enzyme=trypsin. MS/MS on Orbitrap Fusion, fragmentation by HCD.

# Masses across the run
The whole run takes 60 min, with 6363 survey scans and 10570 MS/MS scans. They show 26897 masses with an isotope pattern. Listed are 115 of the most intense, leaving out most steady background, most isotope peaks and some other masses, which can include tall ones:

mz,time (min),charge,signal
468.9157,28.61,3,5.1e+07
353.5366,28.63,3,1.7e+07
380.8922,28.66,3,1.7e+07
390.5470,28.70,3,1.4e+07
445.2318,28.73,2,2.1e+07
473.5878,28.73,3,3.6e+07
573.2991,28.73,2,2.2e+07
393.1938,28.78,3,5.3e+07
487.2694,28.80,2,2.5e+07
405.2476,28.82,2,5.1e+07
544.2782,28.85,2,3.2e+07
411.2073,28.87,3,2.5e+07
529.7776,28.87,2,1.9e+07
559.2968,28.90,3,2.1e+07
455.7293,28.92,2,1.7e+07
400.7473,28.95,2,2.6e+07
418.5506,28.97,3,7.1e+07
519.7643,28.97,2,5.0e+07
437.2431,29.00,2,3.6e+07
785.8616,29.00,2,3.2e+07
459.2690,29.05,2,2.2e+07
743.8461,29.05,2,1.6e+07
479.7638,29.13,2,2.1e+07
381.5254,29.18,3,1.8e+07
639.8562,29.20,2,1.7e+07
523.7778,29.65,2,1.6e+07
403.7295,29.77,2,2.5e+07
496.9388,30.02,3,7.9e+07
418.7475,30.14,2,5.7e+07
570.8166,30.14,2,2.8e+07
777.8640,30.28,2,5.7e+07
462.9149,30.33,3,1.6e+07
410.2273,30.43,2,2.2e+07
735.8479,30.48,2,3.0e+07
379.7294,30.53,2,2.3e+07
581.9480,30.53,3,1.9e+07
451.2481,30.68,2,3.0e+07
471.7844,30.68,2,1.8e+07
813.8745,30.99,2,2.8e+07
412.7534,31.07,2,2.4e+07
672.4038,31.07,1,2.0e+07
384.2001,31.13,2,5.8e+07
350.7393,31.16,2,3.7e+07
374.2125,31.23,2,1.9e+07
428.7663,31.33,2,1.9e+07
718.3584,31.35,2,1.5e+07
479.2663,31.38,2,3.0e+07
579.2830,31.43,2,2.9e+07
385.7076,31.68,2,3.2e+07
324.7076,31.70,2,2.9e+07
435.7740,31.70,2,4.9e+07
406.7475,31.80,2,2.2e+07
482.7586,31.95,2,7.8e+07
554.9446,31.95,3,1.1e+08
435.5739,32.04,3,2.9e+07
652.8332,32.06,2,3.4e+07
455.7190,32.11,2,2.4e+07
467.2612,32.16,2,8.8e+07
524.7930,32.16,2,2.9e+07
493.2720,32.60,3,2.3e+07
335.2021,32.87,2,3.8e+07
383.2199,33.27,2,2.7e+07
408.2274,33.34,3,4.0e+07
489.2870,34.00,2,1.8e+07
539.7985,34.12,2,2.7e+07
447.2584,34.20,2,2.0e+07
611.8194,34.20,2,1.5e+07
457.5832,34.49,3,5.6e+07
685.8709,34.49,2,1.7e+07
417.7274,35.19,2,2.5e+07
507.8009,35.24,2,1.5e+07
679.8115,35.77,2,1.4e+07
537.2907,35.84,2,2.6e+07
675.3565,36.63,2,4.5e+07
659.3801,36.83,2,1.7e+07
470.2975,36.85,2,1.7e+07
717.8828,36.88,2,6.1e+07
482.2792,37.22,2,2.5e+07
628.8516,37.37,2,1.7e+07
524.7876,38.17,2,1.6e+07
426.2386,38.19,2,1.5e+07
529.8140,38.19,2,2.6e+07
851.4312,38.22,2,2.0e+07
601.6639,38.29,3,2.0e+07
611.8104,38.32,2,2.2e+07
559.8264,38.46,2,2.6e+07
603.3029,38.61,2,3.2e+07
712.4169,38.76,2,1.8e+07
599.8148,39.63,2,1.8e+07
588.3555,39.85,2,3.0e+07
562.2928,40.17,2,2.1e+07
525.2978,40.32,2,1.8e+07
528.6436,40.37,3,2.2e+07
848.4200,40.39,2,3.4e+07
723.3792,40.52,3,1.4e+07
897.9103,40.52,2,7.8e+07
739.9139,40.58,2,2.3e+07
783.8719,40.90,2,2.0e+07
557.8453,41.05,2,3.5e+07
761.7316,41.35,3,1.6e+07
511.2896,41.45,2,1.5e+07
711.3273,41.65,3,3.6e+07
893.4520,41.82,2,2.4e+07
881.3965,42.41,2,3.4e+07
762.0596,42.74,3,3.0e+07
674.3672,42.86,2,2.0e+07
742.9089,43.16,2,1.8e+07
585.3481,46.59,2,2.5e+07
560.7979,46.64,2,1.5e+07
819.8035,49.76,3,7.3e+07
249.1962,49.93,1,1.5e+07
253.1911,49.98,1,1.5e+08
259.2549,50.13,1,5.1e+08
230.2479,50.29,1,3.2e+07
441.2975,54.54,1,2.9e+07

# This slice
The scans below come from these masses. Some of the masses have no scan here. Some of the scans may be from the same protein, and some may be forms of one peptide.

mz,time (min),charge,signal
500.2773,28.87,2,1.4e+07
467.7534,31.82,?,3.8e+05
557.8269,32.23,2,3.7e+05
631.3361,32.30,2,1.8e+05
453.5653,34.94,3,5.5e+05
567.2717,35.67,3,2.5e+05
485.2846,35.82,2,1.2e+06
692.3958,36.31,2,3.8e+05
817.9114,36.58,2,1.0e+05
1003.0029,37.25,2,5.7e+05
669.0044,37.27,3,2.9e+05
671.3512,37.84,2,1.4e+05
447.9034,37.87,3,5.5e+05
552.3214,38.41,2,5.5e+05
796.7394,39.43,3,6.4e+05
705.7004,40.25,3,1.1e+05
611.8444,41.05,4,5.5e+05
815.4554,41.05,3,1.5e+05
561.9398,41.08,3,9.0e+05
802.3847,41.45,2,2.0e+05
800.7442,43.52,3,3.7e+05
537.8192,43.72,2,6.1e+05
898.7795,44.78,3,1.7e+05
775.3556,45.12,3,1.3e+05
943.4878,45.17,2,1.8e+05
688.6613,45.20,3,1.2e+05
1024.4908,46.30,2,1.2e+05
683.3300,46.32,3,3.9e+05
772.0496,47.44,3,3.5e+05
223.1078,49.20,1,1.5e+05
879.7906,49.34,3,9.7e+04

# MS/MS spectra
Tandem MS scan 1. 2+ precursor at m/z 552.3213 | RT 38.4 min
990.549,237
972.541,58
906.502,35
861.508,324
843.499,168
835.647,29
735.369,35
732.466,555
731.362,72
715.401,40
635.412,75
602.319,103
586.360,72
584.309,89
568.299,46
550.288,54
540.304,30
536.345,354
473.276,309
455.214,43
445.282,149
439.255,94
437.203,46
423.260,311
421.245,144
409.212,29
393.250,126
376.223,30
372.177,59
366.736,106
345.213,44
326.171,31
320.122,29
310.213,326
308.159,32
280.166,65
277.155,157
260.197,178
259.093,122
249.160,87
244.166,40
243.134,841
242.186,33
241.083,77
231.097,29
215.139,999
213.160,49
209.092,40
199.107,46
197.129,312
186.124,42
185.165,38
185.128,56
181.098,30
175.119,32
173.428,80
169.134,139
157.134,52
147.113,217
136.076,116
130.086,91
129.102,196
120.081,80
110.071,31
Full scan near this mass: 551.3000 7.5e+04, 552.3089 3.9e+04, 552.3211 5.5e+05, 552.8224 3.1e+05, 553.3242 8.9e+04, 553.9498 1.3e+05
ID: IEEPVLYIK
Certainty: near certain
Explained peaks:
y1-18 129.102
y1-17 130.086
imm Y 136.076
y1 147.113
PV-28 internal 169.134
VL-28 internal 185.165
PV internal 197.129
VL internal 213.160
a2 215.139
EE-28 internal 231.097
EE-18 internal 241.083
y2-18 242.186
b2 243.134
LY-28 internal 249.160
EE internal 259.093
y2 260.197
LY internal 277.155
EPV-18 internal 308.159
PVL internal 310.213
EPV internal 326.171
y6^2 366.736
b3 372.177
VLY internal 376.223
y3 423.260
EPVL internal 439.255
EEPV internal 455.214
PVLY internal 473.276
y4 536.345
a5 540.304
b5-18 550.288
b5 568.299
PVLYI internal 586.360
y5 635.412
y6 732.466
y7-18 843.499
y7 861.508
y8-18 972.541
y8 990.549

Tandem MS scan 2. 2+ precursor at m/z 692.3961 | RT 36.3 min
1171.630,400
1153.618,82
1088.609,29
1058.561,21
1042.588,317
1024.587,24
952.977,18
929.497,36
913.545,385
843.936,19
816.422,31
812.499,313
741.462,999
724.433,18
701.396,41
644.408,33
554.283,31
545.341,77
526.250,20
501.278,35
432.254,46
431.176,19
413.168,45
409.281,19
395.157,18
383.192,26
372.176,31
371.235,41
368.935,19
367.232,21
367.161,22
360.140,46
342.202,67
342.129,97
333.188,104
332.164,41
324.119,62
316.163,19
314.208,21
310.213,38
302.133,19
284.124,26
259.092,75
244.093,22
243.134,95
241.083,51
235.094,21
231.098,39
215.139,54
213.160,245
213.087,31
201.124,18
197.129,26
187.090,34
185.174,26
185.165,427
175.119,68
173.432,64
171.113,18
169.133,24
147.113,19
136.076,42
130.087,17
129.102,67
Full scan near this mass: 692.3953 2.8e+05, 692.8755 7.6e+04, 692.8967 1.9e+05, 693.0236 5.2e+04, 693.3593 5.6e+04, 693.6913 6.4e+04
ID: VLEETAPVLVSAR
Certainty: near certain
Explained peaks:
PV-28 internal 169.133
y1 175.119
a2 185.165
PV internal 197.129
ET-18 internal 213.087
b2 213.160
LE-28 internal 215.139
ET internal 231.098
EE-18 internal 241.083
LE internal 243.134
EE internal 259.092
ETA-18 internal 284.124
ETA internal 302.133
PVL internal 310.213
a3 314.208
y3-17 316.163
y3 333.188
EET-18 internal 342.129
b3 342.202
EET internal 360.140
y7^2 371.235
LEE internal 372.176
PVLV internal 409.281
EETA internal 431.176
y4 432.254
y5 545.341
b5-18 554.283
y6 644.408
y7-17 724.433
y7 741.462
y8 812.499
y9 913.545
y10-18 1024.587
y10 1042.588
y11-18 1153.618
y11 1171.630

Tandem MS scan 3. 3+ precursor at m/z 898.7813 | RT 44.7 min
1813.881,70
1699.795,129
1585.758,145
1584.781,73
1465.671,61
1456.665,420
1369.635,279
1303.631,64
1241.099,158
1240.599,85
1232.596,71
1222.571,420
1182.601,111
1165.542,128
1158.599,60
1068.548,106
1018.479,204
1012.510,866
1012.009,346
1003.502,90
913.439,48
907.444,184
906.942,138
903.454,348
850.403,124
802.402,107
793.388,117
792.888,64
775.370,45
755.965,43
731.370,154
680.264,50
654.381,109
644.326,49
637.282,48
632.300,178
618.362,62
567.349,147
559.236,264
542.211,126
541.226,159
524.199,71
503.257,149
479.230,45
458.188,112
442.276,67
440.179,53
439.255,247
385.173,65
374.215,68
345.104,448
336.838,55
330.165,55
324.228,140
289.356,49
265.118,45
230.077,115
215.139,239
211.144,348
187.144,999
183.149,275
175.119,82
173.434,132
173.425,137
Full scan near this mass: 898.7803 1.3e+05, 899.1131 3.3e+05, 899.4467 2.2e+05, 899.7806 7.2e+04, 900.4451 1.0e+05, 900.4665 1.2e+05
ID: TIDNDIPIIDKSFGFDTAVEEAQR
Certainty: near certain
Explained peaks:
y1 175.119
IP-28 internal 183.149
a2 187.144
IP internal 211.144
b2 215.139
DN internal 230.077
IPI internal 324.228
b3 330.165
DND internal 345.104
y3 374.215
DIPI internal 439.255
IDND internal 458.188
y4 503.257
b5-18 541.226
b5-17 542.211
b5 559.236
PIIDK internal 567.349
y5 632.300
PIIDKS internal 654.381
y6 731.370
y14^2 792.888
y14^2 M+1 793.388
y7 802.402
y15^2 850.403
y8 903.454
y16^2 906.942
y16^2 M+1 907.444
y18-17^2 1003.502
y18^2 1012.009
y9 1018.479
y19^2 1068.548
y10 1165.542
y11 1222.571
y22^2 1240.599
y22^2 M+1 1241.099
y12 1369.635
y13 1456.665
y14 1584.781
y15 1699.795

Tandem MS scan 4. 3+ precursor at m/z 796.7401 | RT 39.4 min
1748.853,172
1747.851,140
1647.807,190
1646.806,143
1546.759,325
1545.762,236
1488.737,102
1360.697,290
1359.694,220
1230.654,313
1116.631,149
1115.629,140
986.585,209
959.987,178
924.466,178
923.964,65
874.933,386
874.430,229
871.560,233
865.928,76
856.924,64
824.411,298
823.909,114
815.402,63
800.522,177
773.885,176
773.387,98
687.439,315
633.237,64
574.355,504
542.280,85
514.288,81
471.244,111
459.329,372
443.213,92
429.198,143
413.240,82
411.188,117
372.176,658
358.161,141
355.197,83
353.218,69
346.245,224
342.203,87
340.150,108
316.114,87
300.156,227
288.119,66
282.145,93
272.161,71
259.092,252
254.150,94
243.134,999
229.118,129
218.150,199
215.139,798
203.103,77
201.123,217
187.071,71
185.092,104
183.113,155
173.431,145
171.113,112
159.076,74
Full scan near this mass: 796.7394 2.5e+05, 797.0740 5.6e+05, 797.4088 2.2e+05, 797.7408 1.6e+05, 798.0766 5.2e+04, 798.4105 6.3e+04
ID: LEEVAVTTGEEDEDALLDLKAK
Certainty: near certain
Explained peaks:
TG internal 159.076
VA internal 171.113
TT-18 internal 185.092
GE internal 187.071
y2-17 201.123
TT internal 203.103
a2 215.139
y2 218.150
EV internal 229.118
b2 243.134
AVT-18 internal 254.150
EE internal 259.092
AVT internal 272.161
EVA-18 internal 282.145
TGE internal 288.119
EVA internal 300.156
GEE internal 316.114
EEV-18 internal 340.150
LLD internal 342.203
y3 346.245
EEV internal 358.161
b3 372.176
DALL internal 413.240
EEVA internal 429.198
y4 459.329
b4 471.244
a5 514.288
b5 542.280
y5 574.355
y6 687.439
y14^2 773.387
y14^2 M+1 773.885
y7 800.522
y15-17^2 815.402
y15^2 823.909
y16-17^2 865.928
y8 871.560
y16^2 874.430
y16^2 M+1 874.933
y17^2 923.964
y9 986.585
y10 1115.629
y10 M+1 1116.631
y11 1230.654
y12 1359.694
y12 M+1 1360.697
y13 1488.737
y14 1545.762
y14 M+1 1546.759
y15 1646.806
y15 M+1 1647.807
y16 1747.851
y16 M+1 1748.853

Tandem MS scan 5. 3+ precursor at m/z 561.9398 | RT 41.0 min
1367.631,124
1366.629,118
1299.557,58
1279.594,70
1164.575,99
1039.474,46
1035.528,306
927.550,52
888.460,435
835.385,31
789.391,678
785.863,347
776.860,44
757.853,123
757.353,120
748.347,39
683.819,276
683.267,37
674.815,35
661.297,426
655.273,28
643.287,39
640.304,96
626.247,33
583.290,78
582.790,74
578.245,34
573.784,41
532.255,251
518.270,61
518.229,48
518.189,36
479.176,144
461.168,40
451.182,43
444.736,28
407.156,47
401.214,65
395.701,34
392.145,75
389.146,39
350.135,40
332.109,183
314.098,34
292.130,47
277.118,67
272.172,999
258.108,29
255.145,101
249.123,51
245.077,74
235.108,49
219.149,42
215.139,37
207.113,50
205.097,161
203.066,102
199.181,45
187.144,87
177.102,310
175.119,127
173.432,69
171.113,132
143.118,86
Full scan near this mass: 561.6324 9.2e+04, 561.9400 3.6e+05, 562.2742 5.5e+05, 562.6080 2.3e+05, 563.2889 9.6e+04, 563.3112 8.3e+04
ID: IGFSDEFVKEMEPR
Certainty: near certain
Explained peaks:
a2 143.118
b2 171.113
y1 175.119
GF-28 internal 177.102
SD internal 203.066
GF internal 205.097
FS-28 internal 207.113
FS internal 235.108
DE internal 245.077
EF-28 internal 249.123
y2-17 255.145
y2 272.172
EF internal 277.118
GFS internal 292.130
SDE-18 internal 314.098
SDE internal 332.109
FSD internal 350.135
DEF internal 392.145
y3 401.214
GFSD internal 407.156
y7^2 444.736
FSDE internal 479.176
KEME internal 518.229
y8^2 518.270
y4 532.255
y9-18^2 573.784
y9^2 582.790
y9^2 M+1 583.290
y10^2 640.304
y5-18 643.287
y5 661.297
y11-18^2 674.815
y11^2 683.819
y12-18^2 748.347
y12^2 757.353
y12^2 M+1 757.853
y13-18^2 776.860
y13^2 785.863
y6 789.391
y7 888.460
y8 1035.528
y9 1164.575
y10 1279.594
y11 1366.629
y11 M+1 1367.631

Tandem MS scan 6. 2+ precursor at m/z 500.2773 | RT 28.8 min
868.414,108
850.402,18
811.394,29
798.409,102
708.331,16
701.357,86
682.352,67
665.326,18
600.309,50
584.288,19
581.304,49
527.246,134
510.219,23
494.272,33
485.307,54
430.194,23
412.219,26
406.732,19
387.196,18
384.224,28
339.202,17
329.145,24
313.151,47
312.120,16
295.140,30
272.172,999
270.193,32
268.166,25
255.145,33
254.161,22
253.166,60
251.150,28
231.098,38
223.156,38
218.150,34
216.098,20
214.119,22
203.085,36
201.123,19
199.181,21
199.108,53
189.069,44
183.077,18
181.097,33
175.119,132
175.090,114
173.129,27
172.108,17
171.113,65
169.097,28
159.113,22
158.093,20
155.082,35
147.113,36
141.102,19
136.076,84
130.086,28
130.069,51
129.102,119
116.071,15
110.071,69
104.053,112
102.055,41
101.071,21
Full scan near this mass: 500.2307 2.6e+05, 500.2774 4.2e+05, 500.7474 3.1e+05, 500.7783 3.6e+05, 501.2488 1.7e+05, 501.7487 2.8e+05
ID: QAESVPAVAK
Certainty: likely
Explained peaks:
a1 101.071
imm E 102.055
y1-18 129.102
y1-17 130.086
y1 147.113
a2 172.108
b2-17 183.077
y2-17 201.123
y2 218.150
b3-17 312.120
b3 329.145
y5 485.307
b7-18 665.326

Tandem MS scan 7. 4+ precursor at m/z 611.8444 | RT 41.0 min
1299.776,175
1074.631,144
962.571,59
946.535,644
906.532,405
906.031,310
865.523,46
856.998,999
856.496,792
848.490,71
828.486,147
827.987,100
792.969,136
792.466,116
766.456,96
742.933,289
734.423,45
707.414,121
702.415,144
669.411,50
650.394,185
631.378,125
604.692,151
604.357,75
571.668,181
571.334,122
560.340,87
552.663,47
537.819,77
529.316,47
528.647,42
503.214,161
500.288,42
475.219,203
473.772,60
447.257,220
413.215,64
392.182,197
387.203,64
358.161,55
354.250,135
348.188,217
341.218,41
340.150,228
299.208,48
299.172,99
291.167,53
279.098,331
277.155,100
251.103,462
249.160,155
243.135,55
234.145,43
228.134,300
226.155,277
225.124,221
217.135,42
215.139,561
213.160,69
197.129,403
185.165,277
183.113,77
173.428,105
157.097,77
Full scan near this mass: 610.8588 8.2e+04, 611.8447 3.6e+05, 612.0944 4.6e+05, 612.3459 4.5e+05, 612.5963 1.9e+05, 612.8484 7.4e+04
ID: ELDYLVGAVANPKKPFAAIVGGSK
Certainty: near certain
Explained peaks:
VG internal 157.097
LV-28 internal 185.165
LV internal 213.160
a2 215.139
b2-18 225.124
PK internal 226.155
VGA internal 228.134
y2 234.145
b2 243.135
YL-28 internal 249.160
DY-28 internal 251.103
YL internal 277.155
DY internal 279.098
y3 291.167
GAVA internal 299.172
b3-18 340.150
LVGA internal 341.218
y4 348.188
PKK internal 354.250
b3 358.161
PFAA internal 387.203
LDY internal 392.182
y5 447.257
y10^2 473.772
PFAAI internal 500.288
b4-18 503.214
y16^3 528.647
y11^2 537.819
y6 560.340
y18^3 571.334
y18^3 M+1 571.668
y19^3 604.357
y19^3 M+1 604.692
y7 631.378
y13^2 650.394
PKKPFA internal 669.411
y8 702.415
y14^2 707.414
y15-17^2 734.423
y15^2 742.933
y16^2 792.466
y16^2 M+1 792.969
y17^2 827.987
y17^2 M+1 828.486
y18^2 856.496
y18^2 M+1 856.998
y19^2 906.031
y19^2 M+1 906.532
y10 946.535
y20^2 962.571
y11 1074.631
y13 1299.776

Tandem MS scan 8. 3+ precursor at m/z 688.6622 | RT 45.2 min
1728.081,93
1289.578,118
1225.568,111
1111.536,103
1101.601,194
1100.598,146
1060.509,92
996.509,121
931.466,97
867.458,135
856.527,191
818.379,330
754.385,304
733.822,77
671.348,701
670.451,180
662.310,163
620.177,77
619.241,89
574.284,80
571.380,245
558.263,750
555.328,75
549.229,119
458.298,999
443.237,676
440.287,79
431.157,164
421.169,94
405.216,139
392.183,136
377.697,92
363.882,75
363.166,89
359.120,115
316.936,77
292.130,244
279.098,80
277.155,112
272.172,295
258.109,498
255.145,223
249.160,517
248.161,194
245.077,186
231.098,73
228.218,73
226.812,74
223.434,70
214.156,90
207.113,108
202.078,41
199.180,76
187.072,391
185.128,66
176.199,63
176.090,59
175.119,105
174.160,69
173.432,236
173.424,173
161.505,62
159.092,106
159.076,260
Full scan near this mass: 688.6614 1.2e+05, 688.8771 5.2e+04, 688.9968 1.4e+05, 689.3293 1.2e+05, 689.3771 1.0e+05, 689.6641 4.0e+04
ID: DAAYQIINDELM(ox)LDGNPR
Certainty: near certain
Explained peaks:
a2 159.076
y1 175.119
b2 187.072
DE internal 245.077
y2-17 255.145
b3 258.109
y2 272.172
YQ internal 292.130
NDE internal 359.120
AYQ internal 363.166
YQI internal 405.216
b4 421.169
y4 443.237
b5 549.229
y5 558.263
b6 662.310
y6 671.348
y7-64 754.385
y7 818.379
y8 931.466
y9-64 996.509
y9 1060.509
y10-64 1111.536
y11 1289.578
Probably co-isolated: LYDEWVIPLTK (2+), giving y2 248.161, b2 277.155, b3 392.183, y4 458.298, y5 571.380, y6 670.451, y7 856.527, y9 1100.598

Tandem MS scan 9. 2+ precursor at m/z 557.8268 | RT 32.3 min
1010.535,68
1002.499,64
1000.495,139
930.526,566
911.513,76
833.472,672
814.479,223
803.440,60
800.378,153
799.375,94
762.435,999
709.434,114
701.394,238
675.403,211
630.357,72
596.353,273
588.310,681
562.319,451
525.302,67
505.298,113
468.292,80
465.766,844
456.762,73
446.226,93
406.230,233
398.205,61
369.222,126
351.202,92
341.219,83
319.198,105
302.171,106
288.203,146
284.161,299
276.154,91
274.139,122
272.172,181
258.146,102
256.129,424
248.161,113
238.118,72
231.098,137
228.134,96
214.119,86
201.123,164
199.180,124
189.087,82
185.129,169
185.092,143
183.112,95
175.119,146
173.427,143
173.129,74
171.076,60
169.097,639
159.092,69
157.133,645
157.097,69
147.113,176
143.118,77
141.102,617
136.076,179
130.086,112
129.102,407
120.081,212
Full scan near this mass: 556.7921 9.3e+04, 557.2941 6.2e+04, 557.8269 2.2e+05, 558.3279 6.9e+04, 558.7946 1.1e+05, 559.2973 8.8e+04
ID: AIPASLGVSATK
Certainty: near certain
Explained peaks:
y1-18 129.102
y1-17 130.086
PA-28 internal 141.102
y1 147.113
GV internal 157.097
a2 157.133
PA internal 169.097
SL-28 internal 173.129
SL-18 internal 183.112
b2 185.129
SL internal 201.123
PAS-18 internal 238.118
y2 248.161
PAS internal 256.129
SLG internal 258.146
y3-17 302.171
y3 319.198
y4 406.230
y10-18^2 456.762
y10^2 465.766
y5 505.298
PASLGV internal 525.302
y6 562.319
y7 675.403
y8 762.435
y9 833.472
y10 930.526

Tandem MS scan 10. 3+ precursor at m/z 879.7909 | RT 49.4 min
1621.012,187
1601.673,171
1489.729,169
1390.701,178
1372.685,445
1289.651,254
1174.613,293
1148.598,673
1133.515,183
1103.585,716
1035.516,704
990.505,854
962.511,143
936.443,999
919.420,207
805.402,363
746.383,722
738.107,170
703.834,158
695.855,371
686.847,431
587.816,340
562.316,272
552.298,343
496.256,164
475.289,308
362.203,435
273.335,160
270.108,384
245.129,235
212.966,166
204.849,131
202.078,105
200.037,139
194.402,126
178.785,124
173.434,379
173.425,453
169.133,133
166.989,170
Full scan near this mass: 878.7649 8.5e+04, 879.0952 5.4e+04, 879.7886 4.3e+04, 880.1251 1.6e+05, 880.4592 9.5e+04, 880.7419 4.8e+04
ID: FAERLEPFIADTVLVMNESISQK
Certainty: near certain
Explained peaks:
PF internal 245.129
y3 362.203
y4 475.289
b9^2 552.298
y5 562.316
b10^2 587.816
b12-18^2 686.847
b12^2 695.855
b6 746.383
y7 805.402
y8-17 919.420
y8 936.443
a8 962.511
b8 990.505
y9 1035.516
b9 1103.585
y10 1148.598
b11 1289.651
b12-18 1372.685
b12 1390.701

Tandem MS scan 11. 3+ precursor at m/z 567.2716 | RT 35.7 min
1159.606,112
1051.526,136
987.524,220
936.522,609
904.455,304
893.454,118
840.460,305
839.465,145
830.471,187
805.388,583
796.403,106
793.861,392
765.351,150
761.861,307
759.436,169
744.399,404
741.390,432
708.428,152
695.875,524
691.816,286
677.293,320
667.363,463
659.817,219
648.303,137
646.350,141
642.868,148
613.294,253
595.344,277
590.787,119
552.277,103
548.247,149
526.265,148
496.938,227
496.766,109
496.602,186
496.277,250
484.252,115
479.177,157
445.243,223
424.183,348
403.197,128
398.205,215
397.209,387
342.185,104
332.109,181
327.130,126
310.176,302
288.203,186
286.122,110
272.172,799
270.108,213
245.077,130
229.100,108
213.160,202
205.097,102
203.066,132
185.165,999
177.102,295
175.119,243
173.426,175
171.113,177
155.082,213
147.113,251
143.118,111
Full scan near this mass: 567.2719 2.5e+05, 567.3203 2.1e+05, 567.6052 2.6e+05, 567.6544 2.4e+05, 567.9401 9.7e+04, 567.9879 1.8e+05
Compared with scan 5, this peptide measures about 16.00 Da heavier. Recurring here: scan 5's b2, y1 and y2. Shifted by that mass: scan 5's y4 to 548.247, y5 to 677.293, y6 to 805.388, y7 to 904.455, y8 to 1051.526.
ID: IGFSDEFVKEM(ox)EPR
Certainty: near certain
Explained peaks:
a2 143.118
b2 171.113
y1 175.119
y2 272.172
SDE internal 332.109
y6^2 403.197
FSDE internal 479.177
y4-64 484.252
y8^2 526.265
y4 548.247
y9^2 590.787
y5-64 613.294
y10^2 648.303
y11-64^2 659.817
y5 677.293
y11^2 691.816
y6-64 741.390
y13-64^2 761.861
y12^2 765.351
y13^2 793.861
y6 805.388
y7-64 840.460
y7 904.455
y8-64 987.524
y8 1051.526

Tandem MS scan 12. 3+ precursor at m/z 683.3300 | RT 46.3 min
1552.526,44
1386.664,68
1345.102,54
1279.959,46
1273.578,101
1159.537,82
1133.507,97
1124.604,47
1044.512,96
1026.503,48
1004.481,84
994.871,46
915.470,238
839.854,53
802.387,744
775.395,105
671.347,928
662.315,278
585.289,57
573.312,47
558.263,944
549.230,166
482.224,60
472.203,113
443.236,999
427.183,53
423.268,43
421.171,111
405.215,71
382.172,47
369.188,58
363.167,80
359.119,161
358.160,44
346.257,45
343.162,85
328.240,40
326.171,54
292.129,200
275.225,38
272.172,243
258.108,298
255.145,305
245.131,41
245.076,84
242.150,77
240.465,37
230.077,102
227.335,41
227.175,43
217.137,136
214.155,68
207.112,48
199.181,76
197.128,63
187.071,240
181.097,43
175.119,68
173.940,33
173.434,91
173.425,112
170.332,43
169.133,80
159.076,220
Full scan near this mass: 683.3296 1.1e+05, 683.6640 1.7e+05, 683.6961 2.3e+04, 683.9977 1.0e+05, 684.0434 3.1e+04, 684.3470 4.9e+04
Compared with scan 8, this peptide measures about 16.00 Da lighter. The peaks in common include scan 8's b4, b5, b6, y1, y2, y4, y5 and y6. Moved by the same mass: that scan's y7 to 802.387, y8 to 915.470, y9 to 1044.512, y11 to 1273.578.
ID: DAAYQIINDELMLDGNPR
Certainty: near certain
Explained peaks:
a2 159.076
y1 175.119
b2 187.071
II-28 internal 199.181
QI-28 internal 214.155
LM-28 internal 217.137
II internal 227.175
ND internal 230.077
QI internal 242.150
DE internal 245.076
LM internal 245.131
y2-17 255.145
b3 258.108
y2 272.172
YQ internal 292.129
IND internal 343.162
DEL internal 358.160
NDE internal 359.119
AYQ internal 363.167
y3-17 369.188
YQI internal 405.215
b4 421.171
y4 443.236
INDE internal 472.203
b5 549.230
y5 558.263
b6 662.315
y6 671.347
b7 775.395
y7 802.387
y8 915.470
y9-18 1026.503
y9 1044.512
b10 1133.507
y10 1159.537
y11 1273.578
y12 1386.664

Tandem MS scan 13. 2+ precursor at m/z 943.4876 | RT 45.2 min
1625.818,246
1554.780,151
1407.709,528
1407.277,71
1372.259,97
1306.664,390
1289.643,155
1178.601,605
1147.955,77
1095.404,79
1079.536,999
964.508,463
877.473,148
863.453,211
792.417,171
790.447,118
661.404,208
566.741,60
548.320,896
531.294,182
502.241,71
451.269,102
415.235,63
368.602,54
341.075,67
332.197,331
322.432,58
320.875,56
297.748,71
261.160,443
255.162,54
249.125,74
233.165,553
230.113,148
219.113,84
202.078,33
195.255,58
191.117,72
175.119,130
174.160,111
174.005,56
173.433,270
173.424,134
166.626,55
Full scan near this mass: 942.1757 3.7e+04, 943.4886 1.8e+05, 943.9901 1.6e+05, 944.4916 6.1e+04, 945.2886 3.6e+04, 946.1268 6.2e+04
ID: FIAFTQVDSSEIPLYR
Certainty: near certain
Explained peaks:
y1 175.119
AF-28 internal 191.117
AF internal 219.113
TQ internal 230.113
a2 233.165
FT internal 249.125
b2 261.160
b3 332.197
y3 451.269
y4-17 531.294
y4 548.320
y5 661.404
y6 790.447
y7 877.473
y8 964.508
y9 1079.536
y10 1178.601
y11-17 1289.643
y11 1306.664
y12 1407.709
y13 1554.780
y14 1625.818

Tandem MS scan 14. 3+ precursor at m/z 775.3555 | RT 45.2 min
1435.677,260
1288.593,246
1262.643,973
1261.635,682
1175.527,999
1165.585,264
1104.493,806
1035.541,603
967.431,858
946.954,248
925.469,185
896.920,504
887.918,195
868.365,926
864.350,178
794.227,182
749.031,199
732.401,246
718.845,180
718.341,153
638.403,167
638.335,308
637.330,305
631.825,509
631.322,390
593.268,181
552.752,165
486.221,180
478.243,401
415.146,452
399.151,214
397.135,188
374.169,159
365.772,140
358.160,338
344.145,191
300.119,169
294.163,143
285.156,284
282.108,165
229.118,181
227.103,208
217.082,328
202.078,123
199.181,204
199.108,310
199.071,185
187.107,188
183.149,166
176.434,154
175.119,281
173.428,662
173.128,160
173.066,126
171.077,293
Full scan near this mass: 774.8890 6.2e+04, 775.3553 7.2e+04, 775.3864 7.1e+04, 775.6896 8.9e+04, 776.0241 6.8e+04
ID: ESTDVEDLFIAHVSGMDTMAR
Certainty: near certain
Explained peaks:
y1 175.119
VS internal 187.107
b2-18 199.071
b2 217.082
VE internal 229.118
b3-18 300.119
DVE internal 344.145
EDL internal 358.160
b4-18 415.146
y4 478.243
y10^2 552.752
y5 593.268
y13^2 718.341
y13^2 M+1 718.845
y8 868.365
y16-18^2 887.918
y16^2 896.920
y9 967.431
y10 1104.493
y11 1175.527
y13 1435.677

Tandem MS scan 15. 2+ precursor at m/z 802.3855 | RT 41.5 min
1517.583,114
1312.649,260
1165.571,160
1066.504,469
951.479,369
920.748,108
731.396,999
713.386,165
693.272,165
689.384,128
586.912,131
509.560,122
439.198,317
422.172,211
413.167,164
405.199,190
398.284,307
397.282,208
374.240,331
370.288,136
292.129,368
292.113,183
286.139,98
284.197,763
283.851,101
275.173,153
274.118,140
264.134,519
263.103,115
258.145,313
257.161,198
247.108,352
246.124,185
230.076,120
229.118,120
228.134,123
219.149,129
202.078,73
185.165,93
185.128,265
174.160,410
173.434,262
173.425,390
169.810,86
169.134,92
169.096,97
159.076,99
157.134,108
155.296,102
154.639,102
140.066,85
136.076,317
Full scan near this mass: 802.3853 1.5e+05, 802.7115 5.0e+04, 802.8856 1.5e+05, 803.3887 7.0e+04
ID: QYFVDFDDTVVQK
Certainty: near certain
Explained peaks:
imm Y 136.076
y2-18 257.161
y2-17 258.145
a2 264.134
b2-18 274.118
y2 275.173
b2 292.129
y3 374.240
b3-17 422.172
b3 439.198
y6 689.384
y8 951.479
y9 1066.504
y10 1165.571
y11 1312.649

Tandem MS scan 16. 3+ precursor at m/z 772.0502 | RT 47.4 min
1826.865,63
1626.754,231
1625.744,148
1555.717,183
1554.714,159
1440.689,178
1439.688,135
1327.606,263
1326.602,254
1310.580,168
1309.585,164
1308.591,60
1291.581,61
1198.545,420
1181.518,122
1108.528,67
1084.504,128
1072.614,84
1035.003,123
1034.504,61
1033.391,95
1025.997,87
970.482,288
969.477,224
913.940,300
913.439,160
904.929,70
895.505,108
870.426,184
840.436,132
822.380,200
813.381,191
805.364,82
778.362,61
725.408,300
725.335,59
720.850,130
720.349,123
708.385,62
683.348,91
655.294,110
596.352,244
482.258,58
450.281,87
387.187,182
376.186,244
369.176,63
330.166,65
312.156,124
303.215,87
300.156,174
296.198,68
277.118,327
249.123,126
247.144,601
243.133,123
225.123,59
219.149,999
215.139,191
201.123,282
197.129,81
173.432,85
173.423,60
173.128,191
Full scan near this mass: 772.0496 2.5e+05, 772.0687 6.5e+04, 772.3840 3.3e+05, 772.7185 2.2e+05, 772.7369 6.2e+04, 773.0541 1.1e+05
ID: VFEISLADLQNDEDQFFRK
Certainty: near certain
Explained peaks:
IS-28 internal 173.128
IS internal 201.123
EI-28 internal 215.139
a2 219.149
EI-18 internal 225.123
EI internal 243.133
b2 247.144
FE-28 internal 249.123
FE internal 277.118
LAD internal 300.156
y2 303.215
EIS-18 internal 312.156
EIS internal 330.166
b3 376.186
SLAD internal 387.187
y3 450.281
y10-17^2 655.294
y5-17 708.385
y11^2 720.349
y11^2 M+1 720.850
y5 725.408
y13^2 813.381
y6 840.436
y15-17^2 904.929
y15^2 913.439
y15^2 M+1 913.940
y7 969.477
y17-17^2 1025.997
y17^2 1034.504
y17^2 M+1 1035.003
y8 1084.504
y9-17 1181.518
y9 1198.545
y10-18 1308.591
y10-17 1309.585
y10-17 M+1 1310.580
y10 1326.602
y10 M+1 1327.606
y11 1439.688
y11 M+1 1440.689
y12 1554.714
y12 M+1 1555.717
y13 1625.744
y13 M+1 1626.754

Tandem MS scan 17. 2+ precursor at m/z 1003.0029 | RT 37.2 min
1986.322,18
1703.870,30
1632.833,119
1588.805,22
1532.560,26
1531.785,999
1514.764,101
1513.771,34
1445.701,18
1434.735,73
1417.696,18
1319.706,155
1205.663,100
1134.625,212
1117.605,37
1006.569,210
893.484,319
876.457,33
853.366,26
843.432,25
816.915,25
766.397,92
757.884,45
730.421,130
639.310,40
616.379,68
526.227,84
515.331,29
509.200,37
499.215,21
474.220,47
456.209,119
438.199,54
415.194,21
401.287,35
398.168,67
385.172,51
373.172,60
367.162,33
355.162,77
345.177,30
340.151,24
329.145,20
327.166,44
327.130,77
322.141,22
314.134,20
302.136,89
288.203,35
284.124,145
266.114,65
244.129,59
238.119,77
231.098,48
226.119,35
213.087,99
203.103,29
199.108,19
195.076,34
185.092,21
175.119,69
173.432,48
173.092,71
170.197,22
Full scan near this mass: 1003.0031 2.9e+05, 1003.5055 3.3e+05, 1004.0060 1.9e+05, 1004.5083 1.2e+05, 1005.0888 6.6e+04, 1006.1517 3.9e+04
ID: ETAATPDNAQIYNTNLIR
Certainty: near certain
Explained peaks:
TA internal 173.092
y1 175.119
TP internal 199.108
a2 203.103
b2-18 213.087
TAA-18 internal 226.119
b2 231.098
TAA internal 244.129
b3-18 284.124
y2 288.203
b3 302.136
TPD internal 314.134
PDN internal 327.130
a4 345.177
b4-18 355.162
b4 373.172
ATPD internal 385.172
PDNA internal 398.168
y3 401.287
b5-18 456.209
b5 474.220
y4 515.331
PDNAQ internal 526.227
y5 616.379
PDNAQI internal 639.310
y6 730.421
y13-17^2 757.884
y13^2 766.397
y14^2 816.915
y15-18^2 843.432
b9-18 853.366
y7-17 876.457
y7 893.484
y8 1006.569
y9-17 1117.605
y9 1134.625
y10 1205.663
y11 1319.706
y12-17 1417.696
y12 1434.735
y13-18 1513.771
y13-17 1514.764
y13 1531.785
y14 1632.833
y15 1703.870

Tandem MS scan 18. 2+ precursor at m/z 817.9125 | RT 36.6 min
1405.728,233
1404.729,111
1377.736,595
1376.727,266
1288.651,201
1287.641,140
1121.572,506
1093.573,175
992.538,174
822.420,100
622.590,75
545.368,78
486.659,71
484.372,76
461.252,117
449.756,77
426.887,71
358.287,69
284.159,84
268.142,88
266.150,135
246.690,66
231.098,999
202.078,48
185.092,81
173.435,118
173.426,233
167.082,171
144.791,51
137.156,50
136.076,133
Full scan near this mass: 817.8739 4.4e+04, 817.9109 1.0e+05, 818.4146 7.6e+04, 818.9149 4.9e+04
ID: RFQQVYVAEPSVPD
Certainty: very likely
Explained peaks:
imm Y 136.076
PS-18 internal 167.082
PS internal 185.092
y2 231.098
PSV-18 internal 266.150
PSV internal 284.159
b7^2 461.252
b6 822.420
b8 992.538
a9 1093.573
b9 1121.572
b11-18 1287.641
b11-17 1288.651
a12 1376.727
b12 1404.729

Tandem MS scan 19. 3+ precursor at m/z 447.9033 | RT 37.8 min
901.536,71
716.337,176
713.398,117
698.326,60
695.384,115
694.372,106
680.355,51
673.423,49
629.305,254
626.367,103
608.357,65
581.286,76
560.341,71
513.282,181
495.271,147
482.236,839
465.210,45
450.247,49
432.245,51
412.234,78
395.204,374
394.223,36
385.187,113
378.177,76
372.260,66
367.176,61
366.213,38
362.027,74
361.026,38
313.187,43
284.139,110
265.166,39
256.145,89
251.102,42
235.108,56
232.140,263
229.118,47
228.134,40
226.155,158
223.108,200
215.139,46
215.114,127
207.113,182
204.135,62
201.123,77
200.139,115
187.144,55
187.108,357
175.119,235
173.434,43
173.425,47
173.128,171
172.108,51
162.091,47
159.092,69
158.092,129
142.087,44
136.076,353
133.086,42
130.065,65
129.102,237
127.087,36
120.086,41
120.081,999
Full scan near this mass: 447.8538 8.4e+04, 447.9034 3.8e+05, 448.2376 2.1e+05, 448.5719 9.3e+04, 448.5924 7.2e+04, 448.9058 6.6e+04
ID: KPWTLSFSYGR
Certainty: near certain
Explained peaks:
imm F 120.081
imm Y 136.076
y1-17 158.092
imm W 159.092
LS-28 internal 173.128
y1 175.119
TL-28 internal 187.144
LS internal 201.123
SF-28 internal 207.113
y2-17 215.114
TL internal 215.139
SY-28 internal 223.108
b2 226.155
y2 232.140
SF internal 235.108
SY internal 251.102
PW-28 internal 256.145
PW internal 284.139
PWT-18 internal 367.176
y3-17 378.177
PWT internal 385.187
b3-18 394.223
y3 395.204
b3 412.234
y4-17 465.210
y4 482.236
b4-18 495.271
b4 513.282
b5-18 608.357
b5 626.367
y5 629.305
b6-18 695.384
y6-18 698.326
b6 713.398
y6 716.337

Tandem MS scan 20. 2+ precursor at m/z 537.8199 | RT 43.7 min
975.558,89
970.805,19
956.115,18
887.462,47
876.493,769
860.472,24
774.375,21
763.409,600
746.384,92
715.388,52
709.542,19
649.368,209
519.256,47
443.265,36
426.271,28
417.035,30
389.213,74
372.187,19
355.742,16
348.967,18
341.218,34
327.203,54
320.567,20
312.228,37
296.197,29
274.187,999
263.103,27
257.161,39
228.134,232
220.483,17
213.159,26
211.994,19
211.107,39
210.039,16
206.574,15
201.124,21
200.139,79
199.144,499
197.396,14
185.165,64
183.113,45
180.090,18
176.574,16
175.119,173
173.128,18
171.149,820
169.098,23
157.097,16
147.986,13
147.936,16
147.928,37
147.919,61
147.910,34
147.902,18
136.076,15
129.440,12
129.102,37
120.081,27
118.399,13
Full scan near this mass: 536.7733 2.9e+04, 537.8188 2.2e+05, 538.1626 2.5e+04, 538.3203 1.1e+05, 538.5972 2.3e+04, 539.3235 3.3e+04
ID: VVINIFDVR
Certainty: near certain
Explained peaks:
imm F 120.081
a2 171.149
y1 175.119
VI-28 internal 185.165
b2 199.144
IN-28 internal 200.139
VI internal 213.159
IN internal 228.134
y2-17 257.161
FD internal 263.103
y2 274.187
b3 312.228
VIN internal 327.203
INI internal 341.218
y3-17 372.187
y3 389.213
b4 426.271
y4-17 519.256
y5 649.368
y6-17 746.384
y6 763.409
y7 876.493
y8 975.558

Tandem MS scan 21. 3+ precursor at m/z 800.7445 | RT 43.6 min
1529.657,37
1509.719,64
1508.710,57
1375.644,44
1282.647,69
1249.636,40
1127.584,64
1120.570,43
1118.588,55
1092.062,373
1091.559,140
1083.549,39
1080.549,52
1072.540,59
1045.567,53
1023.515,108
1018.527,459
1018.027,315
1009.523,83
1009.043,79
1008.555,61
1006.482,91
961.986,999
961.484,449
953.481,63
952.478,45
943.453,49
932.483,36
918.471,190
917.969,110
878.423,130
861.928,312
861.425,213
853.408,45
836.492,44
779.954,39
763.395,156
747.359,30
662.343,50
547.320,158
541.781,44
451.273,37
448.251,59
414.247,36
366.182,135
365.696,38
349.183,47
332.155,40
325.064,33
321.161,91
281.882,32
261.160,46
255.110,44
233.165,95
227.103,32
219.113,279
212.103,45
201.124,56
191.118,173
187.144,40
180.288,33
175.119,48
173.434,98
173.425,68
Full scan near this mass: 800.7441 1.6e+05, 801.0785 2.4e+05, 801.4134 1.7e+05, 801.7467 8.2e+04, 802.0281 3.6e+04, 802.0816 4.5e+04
ID: FAFLSLGRPEYLQDTDVVSSR
Certainty: near certain
Explained peaks:
y1 175.119
a2 191.118
LS internal 201.124
b2 219.113
PE internal 227.103
FL-28 internal 233.165
FL internal 261.160
y3-17 332.155
y3 349.183
b3 366.182
SLGR internal 414.247
y4 448.251
y5 547.320
y6 662.343
y7 763.395
y15^2 861.425
y15^2 M+1 861.928
y8 878.423
y16^2 917.969
y16^2 M+1 918.471
y17-18^2 952.478
y17^2 961.484
y17^2 M+1 961.986
y9 1006.482
y18^2 1018.027
y18^2 M+1 1018.527
y19^2 1091.559
y13 1508.710
y13 M+1 1509.719

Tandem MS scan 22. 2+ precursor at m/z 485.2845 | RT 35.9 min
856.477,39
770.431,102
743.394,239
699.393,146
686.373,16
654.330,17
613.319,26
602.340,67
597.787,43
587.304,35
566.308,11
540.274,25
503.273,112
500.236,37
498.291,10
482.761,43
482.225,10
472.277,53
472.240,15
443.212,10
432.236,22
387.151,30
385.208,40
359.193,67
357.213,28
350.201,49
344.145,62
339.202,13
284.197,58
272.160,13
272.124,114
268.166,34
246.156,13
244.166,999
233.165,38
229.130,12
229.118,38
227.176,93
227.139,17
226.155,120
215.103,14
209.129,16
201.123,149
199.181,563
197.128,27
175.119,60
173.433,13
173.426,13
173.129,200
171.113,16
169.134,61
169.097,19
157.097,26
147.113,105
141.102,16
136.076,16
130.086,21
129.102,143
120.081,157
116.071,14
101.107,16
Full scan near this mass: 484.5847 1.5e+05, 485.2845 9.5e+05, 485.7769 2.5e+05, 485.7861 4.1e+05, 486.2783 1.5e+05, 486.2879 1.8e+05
ID: IIGVDIDPK
Certainty: near certain
Explained peaks:
imm K 101.107
y1-18 129.102
y1-17 130.086
y1 147.113
GV internal 157.097
IG internal 171.113
a2 199.181
VD internal 215.103
y2-18 226.155
y2-17 227.139
b2 227.176
DI internal 229.118
y2 244.166
GVD internal 272.124
b3 284.197
DID internal 344.145
y3 359.193
IGVD internal 385.208
VDID internal 443.212
y4 472.277
b5 498.291
y5 587.304
y6 686.373
y7 743.394
y8 856.477
Probably co-isolated: SIAPVAWAR (2+), giving y1 175.119, b2 201.123, y2 246.156, b3 272.160, y3 432.236, y4 503.273, y5 602.340, y6 699.393, y7 770.431

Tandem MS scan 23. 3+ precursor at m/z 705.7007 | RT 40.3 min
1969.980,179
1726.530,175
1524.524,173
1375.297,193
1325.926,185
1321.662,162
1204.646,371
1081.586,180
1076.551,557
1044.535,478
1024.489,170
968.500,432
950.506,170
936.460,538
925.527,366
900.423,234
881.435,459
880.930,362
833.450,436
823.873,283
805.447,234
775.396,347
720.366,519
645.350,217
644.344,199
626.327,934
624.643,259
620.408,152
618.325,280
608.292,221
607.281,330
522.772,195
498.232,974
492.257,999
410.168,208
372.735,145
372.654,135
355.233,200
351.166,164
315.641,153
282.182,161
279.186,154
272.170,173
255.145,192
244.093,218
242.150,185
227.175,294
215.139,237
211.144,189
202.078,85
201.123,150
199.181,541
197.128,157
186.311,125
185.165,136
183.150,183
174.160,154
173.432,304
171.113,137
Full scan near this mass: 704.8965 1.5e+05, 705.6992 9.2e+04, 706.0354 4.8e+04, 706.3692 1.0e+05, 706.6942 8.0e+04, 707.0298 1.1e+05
ID: LLQPDSQEKGWLLDGYPR
Certainty: near certain
Explained peaks:
a2 199.181
b2 227.175
y2-17 255.145
y2 272.170
b3 355.233
y4 492.257
y5 607.281
y6 720.366
y7 833.450
y15^2 880.930
y15^2 M+1 881.435
y9 1076.551
y10 1204.646

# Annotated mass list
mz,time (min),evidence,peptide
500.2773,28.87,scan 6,QAESVPAVAK (uncertain)
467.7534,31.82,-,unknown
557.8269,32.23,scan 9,AIPASLGVSATK
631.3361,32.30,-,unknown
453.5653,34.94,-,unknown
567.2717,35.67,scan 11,IGFSDEFVKEM(ox)EPR
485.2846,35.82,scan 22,IIGVDIDPK
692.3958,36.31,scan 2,VLEETAPVLVSAR
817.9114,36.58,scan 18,RFQQVYVAEPSVPD
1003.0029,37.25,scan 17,ETAATPDNAQIYNTNLIR
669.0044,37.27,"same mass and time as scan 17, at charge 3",ETAATPDNAQIYNTNLIR
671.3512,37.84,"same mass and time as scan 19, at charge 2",KPWTLSFSYGR
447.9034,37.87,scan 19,KPWTLSFSYGR
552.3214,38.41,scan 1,IEEPVLYIK
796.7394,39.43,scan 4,LEEVAVTTGEEDEDALLDLKAK
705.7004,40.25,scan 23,LLQPDSQEKGWLLDGYPR
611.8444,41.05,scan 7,ELDYLVGAVANPKKPFAAIVGGSK
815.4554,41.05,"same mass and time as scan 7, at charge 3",ELDYLVGAVANPKKPFAAIVGGSK
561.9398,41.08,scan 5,IGFSDEFVKEMEPR
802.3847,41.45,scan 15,QYFVDFDDTVVQK
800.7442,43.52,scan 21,FAFLSLGRPEYLQDTDVVSSR
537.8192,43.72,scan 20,VVINIFDVR
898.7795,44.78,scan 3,TIDNDIPIIDKSFGFDTAVEEAQR
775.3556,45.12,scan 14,ESTDVEDLFIAHVSGMDTMAR
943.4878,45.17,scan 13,FIAFTQVDSSEIPLYR
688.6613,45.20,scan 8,DAAYQIINDELM(ox)LDGNPR
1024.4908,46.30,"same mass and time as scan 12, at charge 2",DAAYQIINDELMLDGNPR
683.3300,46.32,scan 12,DAAYQIINDELMLDGNPR
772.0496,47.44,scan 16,VFEISLADLQNDEDQFFRK
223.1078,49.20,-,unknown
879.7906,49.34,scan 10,FAERLEPFIADTVLVMNESISQK